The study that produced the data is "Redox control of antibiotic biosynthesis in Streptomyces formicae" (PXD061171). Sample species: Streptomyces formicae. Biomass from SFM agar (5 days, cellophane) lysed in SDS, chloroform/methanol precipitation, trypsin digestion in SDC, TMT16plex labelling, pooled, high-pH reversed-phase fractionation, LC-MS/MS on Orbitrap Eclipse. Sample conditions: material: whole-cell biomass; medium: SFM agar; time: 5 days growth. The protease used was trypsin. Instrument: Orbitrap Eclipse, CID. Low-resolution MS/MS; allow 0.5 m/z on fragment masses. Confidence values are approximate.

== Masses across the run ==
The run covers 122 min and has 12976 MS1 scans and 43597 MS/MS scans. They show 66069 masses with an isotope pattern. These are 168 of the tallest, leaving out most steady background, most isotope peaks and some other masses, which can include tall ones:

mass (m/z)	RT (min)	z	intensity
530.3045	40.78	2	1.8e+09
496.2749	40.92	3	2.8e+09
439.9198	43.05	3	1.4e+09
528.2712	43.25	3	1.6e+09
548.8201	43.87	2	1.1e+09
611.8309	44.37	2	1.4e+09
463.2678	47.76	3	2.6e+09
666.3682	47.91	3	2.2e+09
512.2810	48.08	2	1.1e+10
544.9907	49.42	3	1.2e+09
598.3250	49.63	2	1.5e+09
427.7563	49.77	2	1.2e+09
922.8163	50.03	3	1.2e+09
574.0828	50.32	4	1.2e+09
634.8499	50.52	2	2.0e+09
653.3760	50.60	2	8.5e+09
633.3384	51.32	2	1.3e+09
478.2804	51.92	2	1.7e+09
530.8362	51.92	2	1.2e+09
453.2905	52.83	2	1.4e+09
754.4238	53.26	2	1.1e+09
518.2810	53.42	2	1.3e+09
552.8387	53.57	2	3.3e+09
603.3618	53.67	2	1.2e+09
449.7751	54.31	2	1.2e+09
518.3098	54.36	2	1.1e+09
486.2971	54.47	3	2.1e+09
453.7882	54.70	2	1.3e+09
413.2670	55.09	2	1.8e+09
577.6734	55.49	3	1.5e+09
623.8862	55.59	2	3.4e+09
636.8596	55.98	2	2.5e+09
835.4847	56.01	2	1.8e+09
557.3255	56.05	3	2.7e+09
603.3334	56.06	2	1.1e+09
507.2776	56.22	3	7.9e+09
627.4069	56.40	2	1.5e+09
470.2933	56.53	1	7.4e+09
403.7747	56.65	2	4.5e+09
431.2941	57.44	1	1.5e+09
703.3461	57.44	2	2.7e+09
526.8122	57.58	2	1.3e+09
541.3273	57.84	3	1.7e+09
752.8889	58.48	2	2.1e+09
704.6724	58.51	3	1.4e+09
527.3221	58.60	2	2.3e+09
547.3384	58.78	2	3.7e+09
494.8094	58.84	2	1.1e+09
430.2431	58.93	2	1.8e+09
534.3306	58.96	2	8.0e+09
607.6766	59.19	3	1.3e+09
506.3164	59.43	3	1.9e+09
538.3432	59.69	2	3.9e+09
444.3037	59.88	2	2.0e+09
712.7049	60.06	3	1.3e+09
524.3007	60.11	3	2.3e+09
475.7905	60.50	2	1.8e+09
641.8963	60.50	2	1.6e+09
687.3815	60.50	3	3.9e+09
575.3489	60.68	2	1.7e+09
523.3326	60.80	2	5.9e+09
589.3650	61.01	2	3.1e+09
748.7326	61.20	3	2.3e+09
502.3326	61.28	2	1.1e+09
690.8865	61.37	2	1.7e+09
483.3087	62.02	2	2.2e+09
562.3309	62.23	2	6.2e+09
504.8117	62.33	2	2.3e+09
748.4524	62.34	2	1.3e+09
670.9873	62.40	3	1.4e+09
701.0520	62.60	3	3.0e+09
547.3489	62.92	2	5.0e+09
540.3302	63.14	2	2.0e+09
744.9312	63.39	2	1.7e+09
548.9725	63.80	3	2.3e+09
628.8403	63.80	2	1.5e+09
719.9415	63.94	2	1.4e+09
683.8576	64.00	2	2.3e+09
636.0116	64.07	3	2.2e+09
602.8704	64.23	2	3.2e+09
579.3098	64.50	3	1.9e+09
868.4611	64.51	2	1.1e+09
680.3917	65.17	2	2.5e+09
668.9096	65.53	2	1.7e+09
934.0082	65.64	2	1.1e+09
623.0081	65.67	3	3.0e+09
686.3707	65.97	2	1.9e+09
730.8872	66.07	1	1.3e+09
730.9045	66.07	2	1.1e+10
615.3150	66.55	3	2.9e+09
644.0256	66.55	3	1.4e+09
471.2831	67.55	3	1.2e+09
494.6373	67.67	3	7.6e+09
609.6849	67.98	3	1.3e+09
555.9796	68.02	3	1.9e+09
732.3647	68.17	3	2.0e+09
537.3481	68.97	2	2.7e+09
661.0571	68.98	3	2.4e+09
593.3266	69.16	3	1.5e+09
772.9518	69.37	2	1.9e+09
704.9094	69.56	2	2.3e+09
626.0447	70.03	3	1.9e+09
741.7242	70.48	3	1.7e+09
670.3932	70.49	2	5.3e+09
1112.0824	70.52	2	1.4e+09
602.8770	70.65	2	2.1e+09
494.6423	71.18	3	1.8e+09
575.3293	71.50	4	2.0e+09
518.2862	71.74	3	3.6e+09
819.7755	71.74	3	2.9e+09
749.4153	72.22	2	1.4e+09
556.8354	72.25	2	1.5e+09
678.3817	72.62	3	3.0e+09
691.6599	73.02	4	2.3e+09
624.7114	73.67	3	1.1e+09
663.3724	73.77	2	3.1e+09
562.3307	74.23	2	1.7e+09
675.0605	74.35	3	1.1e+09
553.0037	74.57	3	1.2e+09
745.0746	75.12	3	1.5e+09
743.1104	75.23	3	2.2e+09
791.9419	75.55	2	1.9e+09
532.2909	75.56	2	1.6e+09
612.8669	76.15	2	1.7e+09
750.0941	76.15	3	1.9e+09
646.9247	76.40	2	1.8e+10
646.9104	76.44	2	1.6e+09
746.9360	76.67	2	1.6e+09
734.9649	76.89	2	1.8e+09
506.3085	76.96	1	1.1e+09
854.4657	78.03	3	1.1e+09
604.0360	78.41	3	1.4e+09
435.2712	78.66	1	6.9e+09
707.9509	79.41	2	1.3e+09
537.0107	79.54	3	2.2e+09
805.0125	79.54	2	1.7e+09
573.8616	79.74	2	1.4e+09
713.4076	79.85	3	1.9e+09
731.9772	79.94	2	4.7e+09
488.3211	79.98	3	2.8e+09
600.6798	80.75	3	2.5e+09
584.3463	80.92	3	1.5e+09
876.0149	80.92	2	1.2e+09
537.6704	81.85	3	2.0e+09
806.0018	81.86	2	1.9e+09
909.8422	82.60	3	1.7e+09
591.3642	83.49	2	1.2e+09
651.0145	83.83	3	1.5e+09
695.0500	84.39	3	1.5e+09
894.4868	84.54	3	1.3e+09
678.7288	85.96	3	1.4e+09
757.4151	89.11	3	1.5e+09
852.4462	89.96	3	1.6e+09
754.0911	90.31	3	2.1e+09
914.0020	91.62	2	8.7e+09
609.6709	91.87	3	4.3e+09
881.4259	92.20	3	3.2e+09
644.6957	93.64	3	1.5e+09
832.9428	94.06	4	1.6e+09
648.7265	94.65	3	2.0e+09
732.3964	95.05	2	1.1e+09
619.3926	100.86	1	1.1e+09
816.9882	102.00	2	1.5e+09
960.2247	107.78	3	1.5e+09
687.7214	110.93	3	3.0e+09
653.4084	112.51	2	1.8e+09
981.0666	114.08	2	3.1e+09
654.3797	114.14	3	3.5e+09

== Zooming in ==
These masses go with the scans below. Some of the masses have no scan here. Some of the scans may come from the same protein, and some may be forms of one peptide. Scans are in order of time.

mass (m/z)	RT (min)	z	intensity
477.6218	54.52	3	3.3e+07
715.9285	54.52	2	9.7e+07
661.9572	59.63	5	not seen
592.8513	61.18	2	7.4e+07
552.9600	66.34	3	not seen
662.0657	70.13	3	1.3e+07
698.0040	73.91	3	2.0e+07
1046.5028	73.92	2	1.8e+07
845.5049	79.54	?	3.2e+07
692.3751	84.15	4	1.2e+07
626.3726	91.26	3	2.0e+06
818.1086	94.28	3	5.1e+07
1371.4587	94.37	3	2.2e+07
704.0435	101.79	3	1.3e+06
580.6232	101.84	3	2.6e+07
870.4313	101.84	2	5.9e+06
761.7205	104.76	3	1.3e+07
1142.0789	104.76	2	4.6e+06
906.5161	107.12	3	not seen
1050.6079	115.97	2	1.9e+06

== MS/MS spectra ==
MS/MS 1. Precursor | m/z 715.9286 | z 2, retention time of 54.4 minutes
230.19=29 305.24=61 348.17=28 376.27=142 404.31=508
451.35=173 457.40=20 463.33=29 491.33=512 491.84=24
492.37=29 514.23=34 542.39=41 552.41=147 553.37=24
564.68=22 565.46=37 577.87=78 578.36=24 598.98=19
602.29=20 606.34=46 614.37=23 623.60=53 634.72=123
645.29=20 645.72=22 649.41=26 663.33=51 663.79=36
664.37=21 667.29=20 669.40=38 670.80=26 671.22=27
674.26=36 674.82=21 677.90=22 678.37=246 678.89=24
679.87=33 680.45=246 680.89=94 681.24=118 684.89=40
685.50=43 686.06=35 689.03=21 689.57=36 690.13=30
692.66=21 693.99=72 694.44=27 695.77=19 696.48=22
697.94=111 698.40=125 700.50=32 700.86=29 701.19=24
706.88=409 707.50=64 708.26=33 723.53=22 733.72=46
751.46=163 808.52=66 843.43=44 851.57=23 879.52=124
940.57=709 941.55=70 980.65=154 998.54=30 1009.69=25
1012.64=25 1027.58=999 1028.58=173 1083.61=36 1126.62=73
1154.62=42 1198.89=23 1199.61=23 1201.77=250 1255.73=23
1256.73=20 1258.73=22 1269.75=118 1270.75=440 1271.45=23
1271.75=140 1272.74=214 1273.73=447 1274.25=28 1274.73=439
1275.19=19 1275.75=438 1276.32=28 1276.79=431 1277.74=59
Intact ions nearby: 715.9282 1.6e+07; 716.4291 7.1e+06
Best match: [TMTpro]-VSPYGATK[TMTpro], 99%
Protein: UDP-glucose 4-epimerase (KY5_0697c, A0A291Q2J6)
Matched peaks:
ion	m/z
y1	451.35
y2	552.41
y4	680.45
y5	843.43
y6	940.57
y7	1027.58
b1	404.31
b2	491.33
b4	751.46
b5	808.52
b6	879.52
b7	980.65
y7-H2O	1009.69
a1	376.27
a2	463.33
p-H2O^2	706.88
y2 iso1	553.37
y6 iso1	941.55
y7 iso1	1028.58

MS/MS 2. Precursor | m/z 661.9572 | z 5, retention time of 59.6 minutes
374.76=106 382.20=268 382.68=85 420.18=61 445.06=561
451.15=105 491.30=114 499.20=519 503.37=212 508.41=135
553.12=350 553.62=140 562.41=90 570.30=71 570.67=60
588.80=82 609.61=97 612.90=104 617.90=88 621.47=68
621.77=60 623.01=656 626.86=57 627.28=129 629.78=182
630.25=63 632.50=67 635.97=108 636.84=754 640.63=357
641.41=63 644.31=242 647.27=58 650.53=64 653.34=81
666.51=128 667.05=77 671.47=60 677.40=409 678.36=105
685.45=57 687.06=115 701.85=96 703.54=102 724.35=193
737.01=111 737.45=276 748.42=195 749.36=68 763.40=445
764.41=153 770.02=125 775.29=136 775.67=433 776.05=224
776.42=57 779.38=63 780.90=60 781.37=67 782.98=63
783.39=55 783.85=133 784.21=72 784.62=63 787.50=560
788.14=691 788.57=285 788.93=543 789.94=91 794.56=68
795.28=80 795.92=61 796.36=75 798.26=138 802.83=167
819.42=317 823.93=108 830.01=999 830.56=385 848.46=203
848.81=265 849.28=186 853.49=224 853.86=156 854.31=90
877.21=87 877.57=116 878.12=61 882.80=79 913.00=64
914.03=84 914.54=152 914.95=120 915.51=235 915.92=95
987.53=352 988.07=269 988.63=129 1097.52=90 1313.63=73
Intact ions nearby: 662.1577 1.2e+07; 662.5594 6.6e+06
Best match: [TMTpro]-DAADAAYDTDK[TMTpro]LDK[TMTpro]HPYGGITR, 99%
Protein: Putative membrane protein (KY5_1403c, A0A291Q3W9)
Matched peaks:
ion	m/z
y5	503.37
y6	666.51
y7	763.40
y9^2	667.05
y11^2	780.90
y15^3	775.67
y16^3	830.01
b1	420.18
b2	491.30
b3	562.41
b4	677.40
b5	748.42
b6	819.42
b8	1097.52
b10	1313.63
b13^2	987.53
b4 iso1	678.36
b5 iso1	749.36
y7 iso1	764.41

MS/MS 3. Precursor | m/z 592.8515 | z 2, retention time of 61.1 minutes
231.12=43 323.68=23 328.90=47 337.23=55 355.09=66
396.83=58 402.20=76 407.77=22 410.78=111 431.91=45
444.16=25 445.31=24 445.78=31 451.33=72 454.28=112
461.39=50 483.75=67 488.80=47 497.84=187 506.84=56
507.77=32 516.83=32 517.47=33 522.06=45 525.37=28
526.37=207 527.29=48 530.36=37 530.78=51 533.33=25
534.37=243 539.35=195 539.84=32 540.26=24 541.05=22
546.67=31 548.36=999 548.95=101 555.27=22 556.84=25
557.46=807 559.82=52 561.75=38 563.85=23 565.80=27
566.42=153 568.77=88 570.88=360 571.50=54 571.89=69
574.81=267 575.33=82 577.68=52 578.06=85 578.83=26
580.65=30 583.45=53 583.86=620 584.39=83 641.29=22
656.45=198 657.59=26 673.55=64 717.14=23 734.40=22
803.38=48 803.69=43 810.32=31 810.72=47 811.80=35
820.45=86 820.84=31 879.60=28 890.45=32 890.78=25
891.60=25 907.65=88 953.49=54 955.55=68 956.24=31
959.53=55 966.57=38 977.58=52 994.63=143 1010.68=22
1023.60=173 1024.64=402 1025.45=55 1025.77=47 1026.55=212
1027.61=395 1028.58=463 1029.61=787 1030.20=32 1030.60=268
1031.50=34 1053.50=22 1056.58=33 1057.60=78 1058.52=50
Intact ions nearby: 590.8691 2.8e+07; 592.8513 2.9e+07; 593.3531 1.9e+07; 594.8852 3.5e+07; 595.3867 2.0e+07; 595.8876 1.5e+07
Best match: [TMTpro]-RIVFSSTA, 95%
Protein: UDP-glucose 4-epimerase (KY5_0697c, A0A291Q2J6)
Matched peaks:
ion	m/z
b1	461.39
b3	673.55
b4	820.45
b4^2	410.78
b5	907.65
b6	994.63
b6^2	497.84
b7^2	548.36
b2-NH3	557.46
b3-NH3	656.45
b6-NH3	977.58
p-H2O^2	583.86
b3-NH3 iso1	657.59

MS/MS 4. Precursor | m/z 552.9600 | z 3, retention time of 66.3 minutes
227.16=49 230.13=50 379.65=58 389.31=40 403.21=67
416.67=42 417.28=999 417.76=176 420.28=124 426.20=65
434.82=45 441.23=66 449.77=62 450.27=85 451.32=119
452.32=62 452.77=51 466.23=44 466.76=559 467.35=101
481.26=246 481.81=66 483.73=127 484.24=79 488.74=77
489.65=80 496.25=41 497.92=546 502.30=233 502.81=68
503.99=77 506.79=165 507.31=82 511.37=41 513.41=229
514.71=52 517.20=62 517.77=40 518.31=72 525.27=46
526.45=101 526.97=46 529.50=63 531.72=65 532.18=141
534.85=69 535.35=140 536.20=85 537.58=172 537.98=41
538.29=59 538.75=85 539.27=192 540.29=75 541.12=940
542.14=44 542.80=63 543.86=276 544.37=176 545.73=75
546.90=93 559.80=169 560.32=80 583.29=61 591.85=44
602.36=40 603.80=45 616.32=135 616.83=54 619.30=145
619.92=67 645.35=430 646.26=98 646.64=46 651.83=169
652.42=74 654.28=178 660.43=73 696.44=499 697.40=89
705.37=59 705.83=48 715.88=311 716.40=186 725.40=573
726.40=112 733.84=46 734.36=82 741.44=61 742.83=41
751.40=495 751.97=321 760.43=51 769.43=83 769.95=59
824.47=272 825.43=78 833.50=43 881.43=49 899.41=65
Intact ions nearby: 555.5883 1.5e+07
Best match: [TMTpro]-DYIHVADLAQAH, 99%
Protein: UDP-glucose 4-epimerase (KY5_0697c, A0A291Q2J6)
Matched peaks:
ion	m/z
y2	227.16
y4	426.20
y5	539.27
y6	654.28
y7	725.40
y8	824.47
y9^2	481.26
y11^2	619.30
b1	420.28
b2	583.29
b3	696.44
b4	833.50
b4^2	417.28
b5^2	466.76
b6^2	502.30
b7^2	559.80
b8^2	616.32
b9^2	651.83
b10^2	715.88
b11^2	751.40
y5 iso1	540.29
b3 iso1	697.40
y7 iso1	726.40
y8 iso1	825.43

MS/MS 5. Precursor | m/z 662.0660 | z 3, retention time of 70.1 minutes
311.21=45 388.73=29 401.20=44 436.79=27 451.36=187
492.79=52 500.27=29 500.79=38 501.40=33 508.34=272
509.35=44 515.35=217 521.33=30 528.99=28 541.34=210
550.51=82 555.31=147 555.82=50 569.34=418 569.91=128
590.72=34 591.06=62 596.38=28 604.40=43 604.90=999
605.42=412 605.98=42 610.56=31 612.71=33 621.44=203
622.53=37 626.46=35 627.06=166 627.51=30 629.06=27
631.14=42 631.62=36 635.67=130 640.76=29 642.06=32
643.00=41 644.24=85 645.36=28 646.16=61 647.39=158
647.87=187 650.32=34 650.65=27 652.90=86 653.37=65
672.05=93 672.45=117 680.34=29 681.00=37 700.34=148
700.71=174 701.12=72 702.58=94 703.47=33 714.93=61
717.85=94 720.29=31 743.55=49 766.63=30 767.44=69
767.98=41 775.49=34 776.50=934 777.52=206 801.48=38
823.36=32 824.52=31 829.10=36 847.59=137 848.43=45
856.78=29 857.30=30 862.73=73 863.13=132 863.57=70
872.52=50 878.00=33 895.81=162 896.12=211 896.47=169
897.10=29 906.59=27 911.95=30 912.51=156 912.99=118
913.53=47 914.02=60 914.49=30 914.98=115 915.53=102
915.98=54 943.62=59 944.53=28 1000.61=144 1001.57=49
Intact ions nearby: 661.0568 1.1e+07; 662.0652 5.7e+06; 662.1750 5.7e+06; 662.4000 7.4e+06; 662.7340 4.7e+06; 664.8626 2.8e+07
Best match: [TMTpro]-NVLAVAAGHAPEVK[TMTpro], 99%
Protein: UDP-glucose 4-epimerase (KY5_0697c, A0A291Q2J6)
Matched peaks:
ion	m/z
y1	451.36
y2	550.51
y4	776.50
y5	847.59
b4	702.58
b5	801.48
b6	872.52
b7	943.62
b8	1000.61
b9^2	569.34
b10^2	604.90
b12^2	717.85
b4 iso1	703.47
y4 iso1	777.52
y5 iso1	848.43
b7 iso1	944.53
b8 iso1	1001.57

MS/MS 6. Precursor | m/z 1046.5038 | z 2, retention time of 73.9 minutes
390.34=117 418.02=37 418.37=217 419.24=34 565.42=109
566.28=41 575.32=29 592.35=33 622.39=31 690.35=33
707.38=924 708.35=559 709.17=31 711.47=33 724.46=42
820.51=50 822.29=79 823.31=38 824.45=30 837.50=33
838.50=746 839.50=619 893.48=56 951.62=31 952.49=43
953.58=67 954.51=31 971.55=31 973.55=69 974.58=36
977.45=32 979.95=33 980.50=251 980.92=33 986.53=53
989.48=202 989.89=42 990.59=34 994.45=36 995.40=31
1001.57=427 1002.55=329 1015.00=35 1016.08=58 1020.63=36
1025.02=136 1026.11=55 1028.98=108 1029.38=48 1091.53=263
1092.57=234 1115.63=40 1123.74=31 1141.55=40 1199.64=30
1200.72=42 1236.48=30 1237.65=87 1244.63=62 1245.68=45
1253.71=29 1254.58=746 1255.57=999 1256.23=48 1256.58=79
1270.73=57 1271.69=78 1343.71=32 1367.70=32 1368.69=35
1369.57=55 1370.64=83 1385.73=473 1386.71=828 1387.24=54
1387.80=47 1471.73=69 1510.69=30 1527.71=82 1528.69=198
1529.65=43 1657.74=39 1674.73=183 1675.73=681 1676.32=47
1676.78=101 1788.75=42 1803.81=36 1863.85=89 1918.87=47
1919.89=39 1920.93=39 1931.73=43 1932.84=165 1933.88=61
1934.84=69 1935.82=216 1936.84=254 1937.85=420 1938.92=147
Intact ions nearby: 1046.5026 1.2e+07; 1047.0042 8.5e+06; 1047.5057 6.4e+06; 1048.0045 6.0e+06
Best match: [TMTpro]-IFGTDYPTADGTC[Carbamidomethyl]VRD, 99%
Protein: UDP-glucose 4-epimerase (KY5_0697c, A0A291Q2J6)
Matched peaks:
ion	m/z
y6	707.38
y7	822.29
y8	893.48
y9	994.45
y10	1091.53
y11	1254.58
y12	1369.57
y14	1527.71
y15	1674.73
b1	418.37
b2	565.42
b3	622.39
b5	838.50
b6	1001.57
b8	1199.64
b9	1270.73
b10	1385.73
y6-NH3	690.35
y9-NH3	977.45
y11-H2O	1236.48
y11-NH3	1237.65
y14-NH3	1510.69
y15-NH3	1657.74
b5-H2O	820.51
b10-H2O	1367.70
a1	390.34
a6	973.55
b1 iso1	419.24
b2 iso1	566.28
y6 iso1	708.35
y7 iso1	823.31
b6 iso1	1002.55

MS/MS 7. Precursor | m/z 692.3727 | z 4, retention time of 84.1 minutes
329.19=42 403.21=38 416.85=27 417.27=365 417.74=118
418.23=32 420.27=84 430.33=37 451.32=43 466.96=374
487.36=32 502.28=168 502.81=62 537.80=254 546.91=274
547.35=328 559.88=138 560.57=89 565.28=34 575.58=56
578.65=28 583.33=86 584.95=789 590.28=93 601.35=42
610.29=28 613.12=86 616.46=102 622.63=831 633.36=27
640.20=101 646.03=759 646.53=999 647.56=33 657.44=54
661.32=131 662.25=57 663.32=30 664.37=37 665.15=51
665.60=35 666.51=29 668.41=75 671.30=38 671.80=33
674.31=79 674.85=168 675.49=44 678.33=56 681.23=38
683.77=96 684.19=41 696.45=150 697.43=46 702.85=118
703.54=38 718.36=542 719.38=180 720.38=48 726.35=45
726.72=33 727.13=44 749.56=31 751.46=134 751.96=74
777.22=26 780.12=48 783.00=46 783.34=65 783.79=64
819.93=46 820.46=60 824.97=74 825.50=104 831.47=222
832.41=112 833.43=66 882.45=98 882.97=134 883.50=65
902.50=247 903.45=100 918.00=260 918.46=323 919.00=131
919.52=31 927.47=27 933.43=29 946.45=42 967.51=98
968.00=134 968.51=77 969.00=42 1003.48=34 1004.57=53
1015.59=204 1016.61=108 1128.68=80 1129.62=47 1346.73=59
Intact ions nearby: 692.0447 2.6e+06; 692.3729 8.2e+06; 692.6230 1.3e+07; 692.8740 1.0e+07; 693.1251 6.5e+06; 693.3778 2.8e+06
Against scan 4, the neutral mass is about 1109.60 Da heavier. Recurring here: scan 4's b2, b3, b4^2, b5^2, b6^2, b7^2, b8^2 and b11^2.
Best match: [TMTpro]-DYIHVADLAQAHLLALGAC[Carbamidomethyl]TPGR, 99%
Protein: UDP-glucose 4-epimerase (KY5_0697c, A0A291Q2J6)
Matched peaks:
ion	m/z
y3	329.19
y4	430.33
y5	590.28
y6	661.32
y7	718.36
y8	831.47
y9	902.50
y10	1015.59
y11	1128.68
y12^2	633.36
y16^2	824.97
y17^2	882.45
y18^2	918.46
y19^2	967.51
b1	420.27
b2	583.33
b3	696.45
b4^2	417.27
b5^2	466.96
b6^2	502.28
b7^2	559.88
b8^2	616.46
b11^2	751.46
b12^2	819.93
b12^3	547.35
b13^3	584.95
b14^3	622.63
b16^3	683.77
b17^3	702.85
a3	668.41
y6 iso1	662.25
b3 iso1	697.43
y7 iso1	719.38
y8 iso1	832.41
y9 iso1	903.45
y10 iso1	1016.61
y11 iso1	1129.62

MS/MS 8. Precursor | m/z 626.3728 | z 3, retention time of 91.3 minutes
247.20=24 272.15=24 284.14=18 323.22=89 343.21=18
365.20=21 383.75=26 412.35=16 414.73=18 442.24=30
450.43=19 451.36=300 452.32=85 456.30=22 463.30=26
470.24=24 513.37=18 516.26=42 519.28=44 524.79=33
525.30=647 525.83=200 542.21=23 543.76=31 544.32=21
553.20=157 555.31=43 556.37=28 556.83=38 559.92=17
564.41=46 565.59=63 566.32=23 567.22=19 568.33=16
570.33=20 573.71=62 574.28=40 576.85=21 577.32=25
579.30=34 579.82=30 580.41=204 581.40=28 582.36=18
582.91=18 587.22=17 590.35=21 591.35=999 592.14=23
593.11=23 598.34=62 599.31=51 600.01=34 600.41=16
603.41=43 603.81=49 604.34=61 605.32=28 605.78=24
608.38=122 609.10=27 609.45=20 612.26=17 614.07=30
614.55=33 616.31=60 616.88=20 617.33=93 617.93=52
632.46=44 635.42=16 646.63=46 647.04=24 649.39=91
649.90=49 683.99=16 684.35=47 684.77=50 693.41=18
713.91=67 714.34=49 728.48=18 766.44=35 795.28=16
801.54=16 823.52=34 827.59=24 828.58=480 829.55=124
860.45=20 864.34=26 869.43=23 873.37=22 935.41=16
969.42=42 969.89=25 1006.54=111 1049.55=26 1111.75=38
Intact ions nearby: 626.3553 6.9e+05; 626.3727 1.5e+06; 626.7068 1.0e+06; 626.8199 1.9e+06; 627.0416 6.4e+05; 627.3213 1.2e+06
Best match: [TMTpro]-ITLPVPEGWEK[TMTpro], 99%
Protein: Putative membrane protein (KY5_1403c, A0A291Q3W9)
Matched peaks:
ion	m/z
y1	451.36
y2	580.41
y3	766.44
y4	823.52
y6	1049.55
y6^2	525.30
b3	632.46
b5	828.58
b8	1111.75
b9^2	649.39
y1 iso1	452.32
y2 iso1	581.40
b5 iso1	829.55

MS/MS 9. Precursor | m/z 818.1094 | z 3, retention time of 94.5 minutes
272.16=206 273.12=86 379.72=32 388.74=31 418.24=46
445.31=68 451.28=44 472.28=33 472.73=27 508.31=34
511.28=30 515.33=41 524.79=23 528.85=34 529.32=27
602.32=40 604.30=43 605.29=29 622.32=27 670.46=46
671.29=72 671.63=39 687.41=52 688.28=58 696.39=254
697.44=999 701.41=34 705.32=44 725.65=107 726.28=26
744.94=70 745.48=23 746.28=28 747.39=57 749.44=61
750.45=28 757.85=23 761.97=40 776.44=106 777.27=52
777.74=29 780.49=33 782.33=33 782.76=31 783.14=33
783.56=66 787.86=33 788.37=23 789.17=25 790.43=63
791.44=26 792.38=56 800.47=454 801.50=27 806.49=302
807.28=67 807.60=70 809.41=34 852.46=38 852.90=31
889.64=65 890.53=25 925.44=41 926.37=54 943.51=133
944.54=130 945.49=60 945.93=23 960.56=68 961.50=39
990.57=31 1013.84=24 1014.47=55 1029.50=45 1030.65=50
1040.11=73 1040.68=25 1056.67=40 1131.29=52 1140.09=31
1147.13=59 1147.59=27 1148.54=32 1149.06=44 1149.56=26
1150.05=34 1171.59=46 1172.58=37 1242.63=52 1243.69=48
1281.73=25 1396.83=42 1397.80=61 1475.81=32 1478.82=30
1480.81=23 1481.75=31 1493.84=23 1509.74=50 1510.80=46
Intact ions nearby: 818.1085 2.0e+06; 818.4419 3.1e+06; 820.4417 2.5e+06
Best match: [TMTpro]-AIDTALASYADLHGFGAVSLR, 99%
Protein: UDP-glucose 4-epimerase (KY5_0697c, A0A291Q2J6)
Matched peaks:
ion	m/z
y6	602.32
y7	749.44
y8	806.49
y9	943.51
y10	1056.67
y10^2	528.85
y11	1171.59
y12	1242.63
b3	604.30
b4	705.32
b5	776.44
b7	960.56
b10	1281.73
b11	1396.83
b12	1509.74
b14^2	852.46
y7 iso1	750.45
b5 iso1	777.27
b7 iso1	961.50
y11 iso1	1172.58
y12 iso1	1243.69
b12 iso1	1510.80

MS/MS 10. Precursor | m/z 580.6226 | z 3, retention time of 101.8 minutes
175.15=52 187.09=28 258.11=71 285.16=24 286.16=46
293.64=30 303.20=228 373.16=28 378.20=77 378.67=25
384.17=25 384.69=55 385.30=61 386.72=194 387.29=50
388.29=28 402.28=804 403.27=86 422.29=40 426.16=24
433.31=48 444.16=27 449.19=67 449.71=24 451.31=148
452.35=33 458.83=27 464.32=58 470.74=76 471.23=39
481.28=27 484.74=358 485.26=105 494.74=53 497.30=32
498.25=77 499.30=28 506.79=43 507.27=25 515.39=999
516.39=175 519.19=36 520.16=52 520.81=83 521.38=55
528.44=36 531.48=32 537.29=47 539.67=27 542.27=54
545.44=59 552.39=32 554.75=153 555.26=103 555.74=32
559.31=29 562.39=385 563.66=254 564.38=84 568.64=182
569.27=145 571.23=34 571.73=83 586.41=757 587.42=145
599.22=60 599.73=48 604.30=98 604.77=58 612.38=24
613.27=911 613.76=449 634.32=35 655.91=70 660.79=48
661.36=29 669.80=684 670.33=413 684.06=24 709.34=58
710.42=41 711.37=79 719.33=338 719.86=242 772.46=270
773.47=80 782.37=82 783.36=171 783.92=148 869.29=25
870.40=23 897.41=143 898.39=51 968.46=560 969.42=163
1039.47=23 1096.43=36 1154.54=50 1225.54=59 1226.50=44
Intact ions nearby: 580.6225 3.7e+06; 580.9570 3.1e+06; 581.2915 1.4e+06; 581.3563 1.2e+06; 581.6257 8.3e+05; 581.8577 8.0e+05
Best match: DLHDMVADAWALVQR, 99%
Protein: UDP-glucose 4-epimerase (KY5_0697c, A0A291Q2J6)
Matched peaks:
ion	m/z
y1	175.15
y2	303.20
y3	402.28
y4	515.39
y5	586.41
y6	772.46
y6^2	386.72
y7^2	422.29
b4	481.28
b5	612.38
b6	711.37
b7	782.37
b8	897.41
b8^2	449.19
b9	968.46
b9^2	484.74
b10	1154.54
b11	1225.54
b11^2	613.27
b12^2	669.80
b13^2	719.33
b14^2	783.36
y2-H2O	285.16
y2-NH3	286.16
y3-NH3	385.30
b11-H2O^2	604.30
y3 iso1	403.27
y4 iso1	516.39
y5 iso1	587.42
y6 iso1	773.47
b8 iso1	898.39
b9 iso1	969.42
b11 iso1	1226.50

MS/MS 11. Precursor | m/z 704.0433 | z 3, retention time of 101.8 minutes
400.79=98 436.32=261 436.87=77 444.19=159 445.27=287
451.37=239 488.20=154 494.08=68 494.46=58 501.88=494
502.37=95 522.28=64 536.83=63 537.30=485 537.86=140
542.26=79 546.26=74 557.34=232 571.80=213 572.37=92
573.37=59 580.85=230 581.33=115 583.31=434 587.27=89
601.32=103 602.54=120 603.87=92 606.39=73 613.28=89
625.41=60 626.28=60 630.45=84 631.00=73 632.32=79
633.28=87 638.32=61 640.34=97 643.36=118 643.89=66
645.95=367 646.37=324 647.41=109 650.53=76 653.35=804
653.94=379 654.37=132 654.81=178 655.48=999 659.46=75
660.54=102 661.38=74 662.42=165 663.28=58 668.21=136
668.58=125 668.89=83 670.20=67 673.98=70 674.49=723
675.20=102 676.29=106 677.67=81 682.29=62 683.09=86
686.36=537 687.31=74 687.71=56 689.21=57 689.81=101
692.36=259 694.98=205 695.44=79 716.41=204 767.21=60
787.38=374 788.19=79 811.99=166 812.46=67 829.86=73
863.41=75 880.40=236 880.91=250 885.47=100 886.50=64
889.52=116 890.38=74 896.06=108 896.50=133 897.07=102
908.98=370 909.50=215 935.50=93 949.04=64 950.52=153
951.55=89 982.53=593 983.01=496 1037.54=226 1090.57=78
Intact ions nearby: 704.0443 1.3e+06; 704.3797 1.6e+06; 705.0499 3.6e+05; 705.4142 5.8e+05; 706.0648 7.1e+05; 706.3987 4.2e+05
Best match: [TMTpro]-LAIDTALASYADLHGFGA, 90%
Protein: UDP-glucose 4-epimerase (KY5_0697c, A0A291Q2J6)
Matched peaks:
ion	m/z
y5	488.20
y6	601.32
y7	716.41
y8	787.38
y9	950.52
y10	1037.54
b6	889.52
b9^2	580.85
b10^2	662.42
b14^2	880.40
b15^2	908.98
b16^2	982.53
y6-H2O	583.31
b10-H2O^2	653.35
b3 or y12-H2O^2	602.54
y8 iso1	788.19
b6 iso1	890.38
y9 iso1	951.55

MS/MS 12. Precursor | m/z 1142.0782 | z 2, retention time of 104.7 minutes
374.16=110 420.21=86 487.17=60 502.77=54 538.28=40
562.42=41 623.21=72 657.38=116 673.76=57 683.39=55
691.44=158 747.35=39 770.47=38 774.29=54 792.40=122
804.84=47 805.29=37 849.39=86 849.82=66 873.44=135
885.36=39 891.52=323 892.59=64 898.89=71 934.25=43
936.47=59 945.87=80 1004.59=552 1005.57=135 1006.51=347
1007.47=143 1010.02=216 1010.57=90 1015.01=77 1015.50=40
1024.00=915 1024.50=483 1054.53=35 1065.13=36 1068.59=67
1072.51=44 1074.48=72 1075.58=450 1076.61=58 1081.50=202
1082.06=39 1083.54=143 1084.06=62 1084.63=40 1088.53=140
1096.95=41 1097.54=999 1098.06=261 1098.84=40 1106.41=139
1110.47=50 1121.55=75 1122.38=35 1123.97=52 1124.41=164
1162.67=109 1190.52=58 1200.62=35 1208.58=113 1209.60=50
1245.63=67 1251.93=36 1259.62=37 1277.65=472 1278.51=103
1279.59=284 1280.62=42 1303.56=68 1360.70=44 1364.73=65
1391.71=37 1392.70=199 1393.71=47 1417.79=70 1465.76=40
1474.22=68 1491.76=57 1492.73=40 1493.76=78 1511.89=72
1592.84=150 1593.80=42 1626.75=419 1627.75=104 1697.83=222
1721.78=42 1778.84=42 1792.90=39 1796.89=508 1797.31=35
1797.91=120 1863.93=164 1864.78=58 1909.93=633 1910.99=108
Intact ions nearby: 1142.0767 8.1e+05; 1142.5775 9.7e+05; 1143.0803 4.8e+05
Best match: [TMTpro]-DAAETVLASDSFDAVLHFA, 99%
Protein: UDP-glucose 4-epimerase (KY5_0697c, A0A291Q2J6)
Matched peaks:
ion	m/z
y3	374.16
y4	487.17
y6	657.38
y9	1006.51
y10	1121.55
y11	1208.58
y12	1279.59
y13	1392.70
y14	1491.76
y15	1592.84
y16	1721.78
y17	1792.90
y18	1863.93
b1	420.21
b3	562.42
b4	691.44
b5	792.40
b6	891.52
b7	1004.59
b8	1075.58
b9	1162.67
b10	1277.65
b11	1364.73
b12	1511.89
b13	1626.75
b14	1697.83
b15	1796.89
b16	1909.93
b17^2	1024.00
b18^2	1097.54
y11-H2O	1190.52
b6-H2O	873.44
b10-H2O	1259.62
b12-H2O	1493.76
b15-H2O	1778.84
b6 iso1	892.59
b7 iso1	1005.57
y9 iso1	1007.47
b8 iso1	1076.61
y10 iso1	1122.38
y11 iso1	1209.60
b10 iso1	1278.51
y12 iso1	1280.62
y13 iso1	1393.71
y14 iso1	1492.73
y15 iso1	1593.80
b13 iso1	1627.75
y18 iso1	1864.78
b16 iso1	1910.99

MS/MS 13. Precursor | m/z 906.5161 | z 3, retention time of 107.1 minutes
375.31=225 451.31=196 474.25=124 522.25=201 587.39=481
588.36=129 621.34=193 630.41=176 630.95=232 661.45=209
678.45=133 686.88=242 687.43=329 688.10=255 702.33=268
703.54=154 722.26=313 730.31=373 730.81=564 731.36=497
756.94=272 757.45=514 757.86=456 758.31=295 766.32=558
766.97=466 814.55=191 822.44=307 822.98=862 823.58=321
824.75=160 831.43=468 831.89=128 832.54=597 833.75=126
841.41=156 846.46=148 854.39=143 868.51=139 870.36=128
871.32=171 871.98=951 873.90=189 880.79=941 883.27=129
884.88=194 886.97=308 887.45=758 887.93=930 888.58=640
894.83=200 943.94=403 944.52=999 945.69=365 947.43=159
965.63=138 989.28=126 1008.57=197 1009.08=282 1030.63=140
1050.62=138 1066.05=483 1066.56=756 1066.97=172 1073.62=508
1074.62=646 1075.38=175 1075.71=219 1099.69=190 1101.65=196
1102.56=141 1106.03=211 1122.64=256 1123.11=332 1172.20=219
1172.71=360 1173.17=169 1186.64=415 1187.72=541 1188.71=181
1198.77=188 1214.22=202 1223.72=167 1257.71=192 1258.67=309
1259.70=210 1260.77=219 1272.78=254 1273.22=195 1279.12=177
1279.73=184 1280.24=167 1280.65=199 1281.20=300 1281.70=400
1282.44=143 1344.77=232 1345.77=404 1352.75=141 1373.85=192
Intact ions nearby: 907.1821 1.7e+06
Best match: no peptide assigned

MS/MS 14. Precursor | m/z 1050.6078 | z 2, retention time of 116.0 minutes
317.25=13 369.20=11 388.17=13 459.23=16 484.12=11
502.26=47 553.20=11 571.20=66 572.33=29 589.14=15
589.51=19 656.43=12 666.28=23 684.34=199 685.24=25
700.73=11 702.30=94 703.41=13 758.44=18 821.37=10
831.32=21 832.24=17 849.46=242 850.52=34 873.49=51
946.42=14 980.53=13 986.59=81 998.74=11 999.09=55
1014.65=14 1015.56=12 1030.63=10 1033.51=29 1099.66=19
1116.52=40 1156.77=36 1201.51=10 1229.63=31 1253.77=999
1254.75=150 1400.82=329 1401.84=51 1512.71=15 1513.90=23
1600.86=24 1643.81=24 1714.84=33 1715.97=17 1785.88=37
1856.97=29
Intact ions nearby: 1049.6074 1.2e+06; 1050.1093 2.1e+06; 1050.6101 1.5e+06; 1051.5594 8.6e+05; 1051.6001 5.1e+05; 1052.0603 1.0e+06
Best match: unassigned

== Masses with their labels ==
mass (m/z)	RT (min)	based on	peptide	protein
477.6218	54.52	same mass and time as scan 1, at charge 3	[TMTpro]-VSPYGATK[TMTpro]	UDP-glucose 4-epimerase (A0A291Q2J6)
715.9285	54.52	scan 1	[TMTpro]-VSPYGATK[TMTpro]	UDP-glucose 4-epimerase (A0A291Q2J6)
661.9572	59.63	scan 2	[TMTpro]-DAADAAYDTDK[TMTpro]LDK[TMTpro]HPYGGITR	Putative membrane protein (A0A291Q3W9)
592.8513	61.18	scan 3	[TMTpro]-RIVFSSTA	UDP-glucose 4-epimerase (A0A291Q2J6)
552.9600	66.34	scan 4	[TMTpro]-DYIHVADLAQAH	UDP-glucose 4-epimerase (A0A291Q2J6)
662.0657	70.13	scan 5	[TMTpro]-NVLAVAAGHAPEVK[TMTpro]	UDP-glucose 4-epimerase (A0A291Q2J6)
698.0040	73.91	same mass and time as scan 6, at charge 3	[TMTpro]-IFGTDYPTADGTC[Carbamidomethyl]VRD	UDP-glucose 4-epimerase (A0A291Q2J6)
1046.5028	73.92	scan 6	[TMTpro]-IFGTDYPTADGTC[Carbamidomethyl]VRD	UDP-glucose 4-epimerase (A0A291Q2J6)
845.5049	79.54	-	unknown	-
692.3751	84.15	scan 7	[TMTpro]-DYIHVADLAQAHLLALGAC[Carbamidomethyl]TPGR	UDP-glucose 4-epimerase (A0A291Q2J6)
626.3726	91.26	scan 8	[TMTpro]-ITLPVPEGWEK[TMTpro]	Putative membrane protein (A0A291Q3W9)
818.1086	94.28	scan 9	[TMTpro]-AIDTALASYADLHGFGAVSLR	UDP-glucose 4-epimerase (A0A291Q2J6)
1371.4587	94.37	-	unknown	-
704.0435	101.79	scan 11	[TMTpro]-LAIDTALASYADLHGFGA	UDP-glucose 4-epimerase (A0A291Q2J6)
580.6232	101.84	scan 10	DLHDMVADAWALVQR	UDP-glucose 4-epimerase (A0A291Q2J6)
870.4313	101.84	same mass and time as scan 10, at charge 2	DLHDMVADAWALVQR	UDP-glucose 4-epimerase (A0A291Q2J6)
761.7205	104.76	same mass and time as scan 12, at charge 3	[TMTpro]-DAAETVLASDSFDAVLHFA	UDP-glucose 4-epimerase (A0A291Q2J6)
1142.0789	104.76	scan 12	[TMTpro]-DAAETVLASDSFDAVLHFA	UDP-glucose 4-epimerase (A0A291Q2J6)
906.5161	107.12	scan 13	unknown	-
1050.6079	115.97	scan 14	unknown	-

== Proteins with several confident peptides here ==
- Scans 1, 3, 4, 5, 6, 7, 9, 10, 11 and 12: 10 peptides of UDP-glucose 4-epimerase (KY5_0697c, A0A291Q2J6). These scans cover residues 54-72, 109-116, 136-165, 189-240 and 302-316 of its 317 residues.
- Scans 2 and 8: 2 peptides of Putative membrane protein (KY5_1403c, A0A291Q3W9). These scans cover residues 138-148 and 202-223 of its 316 residues.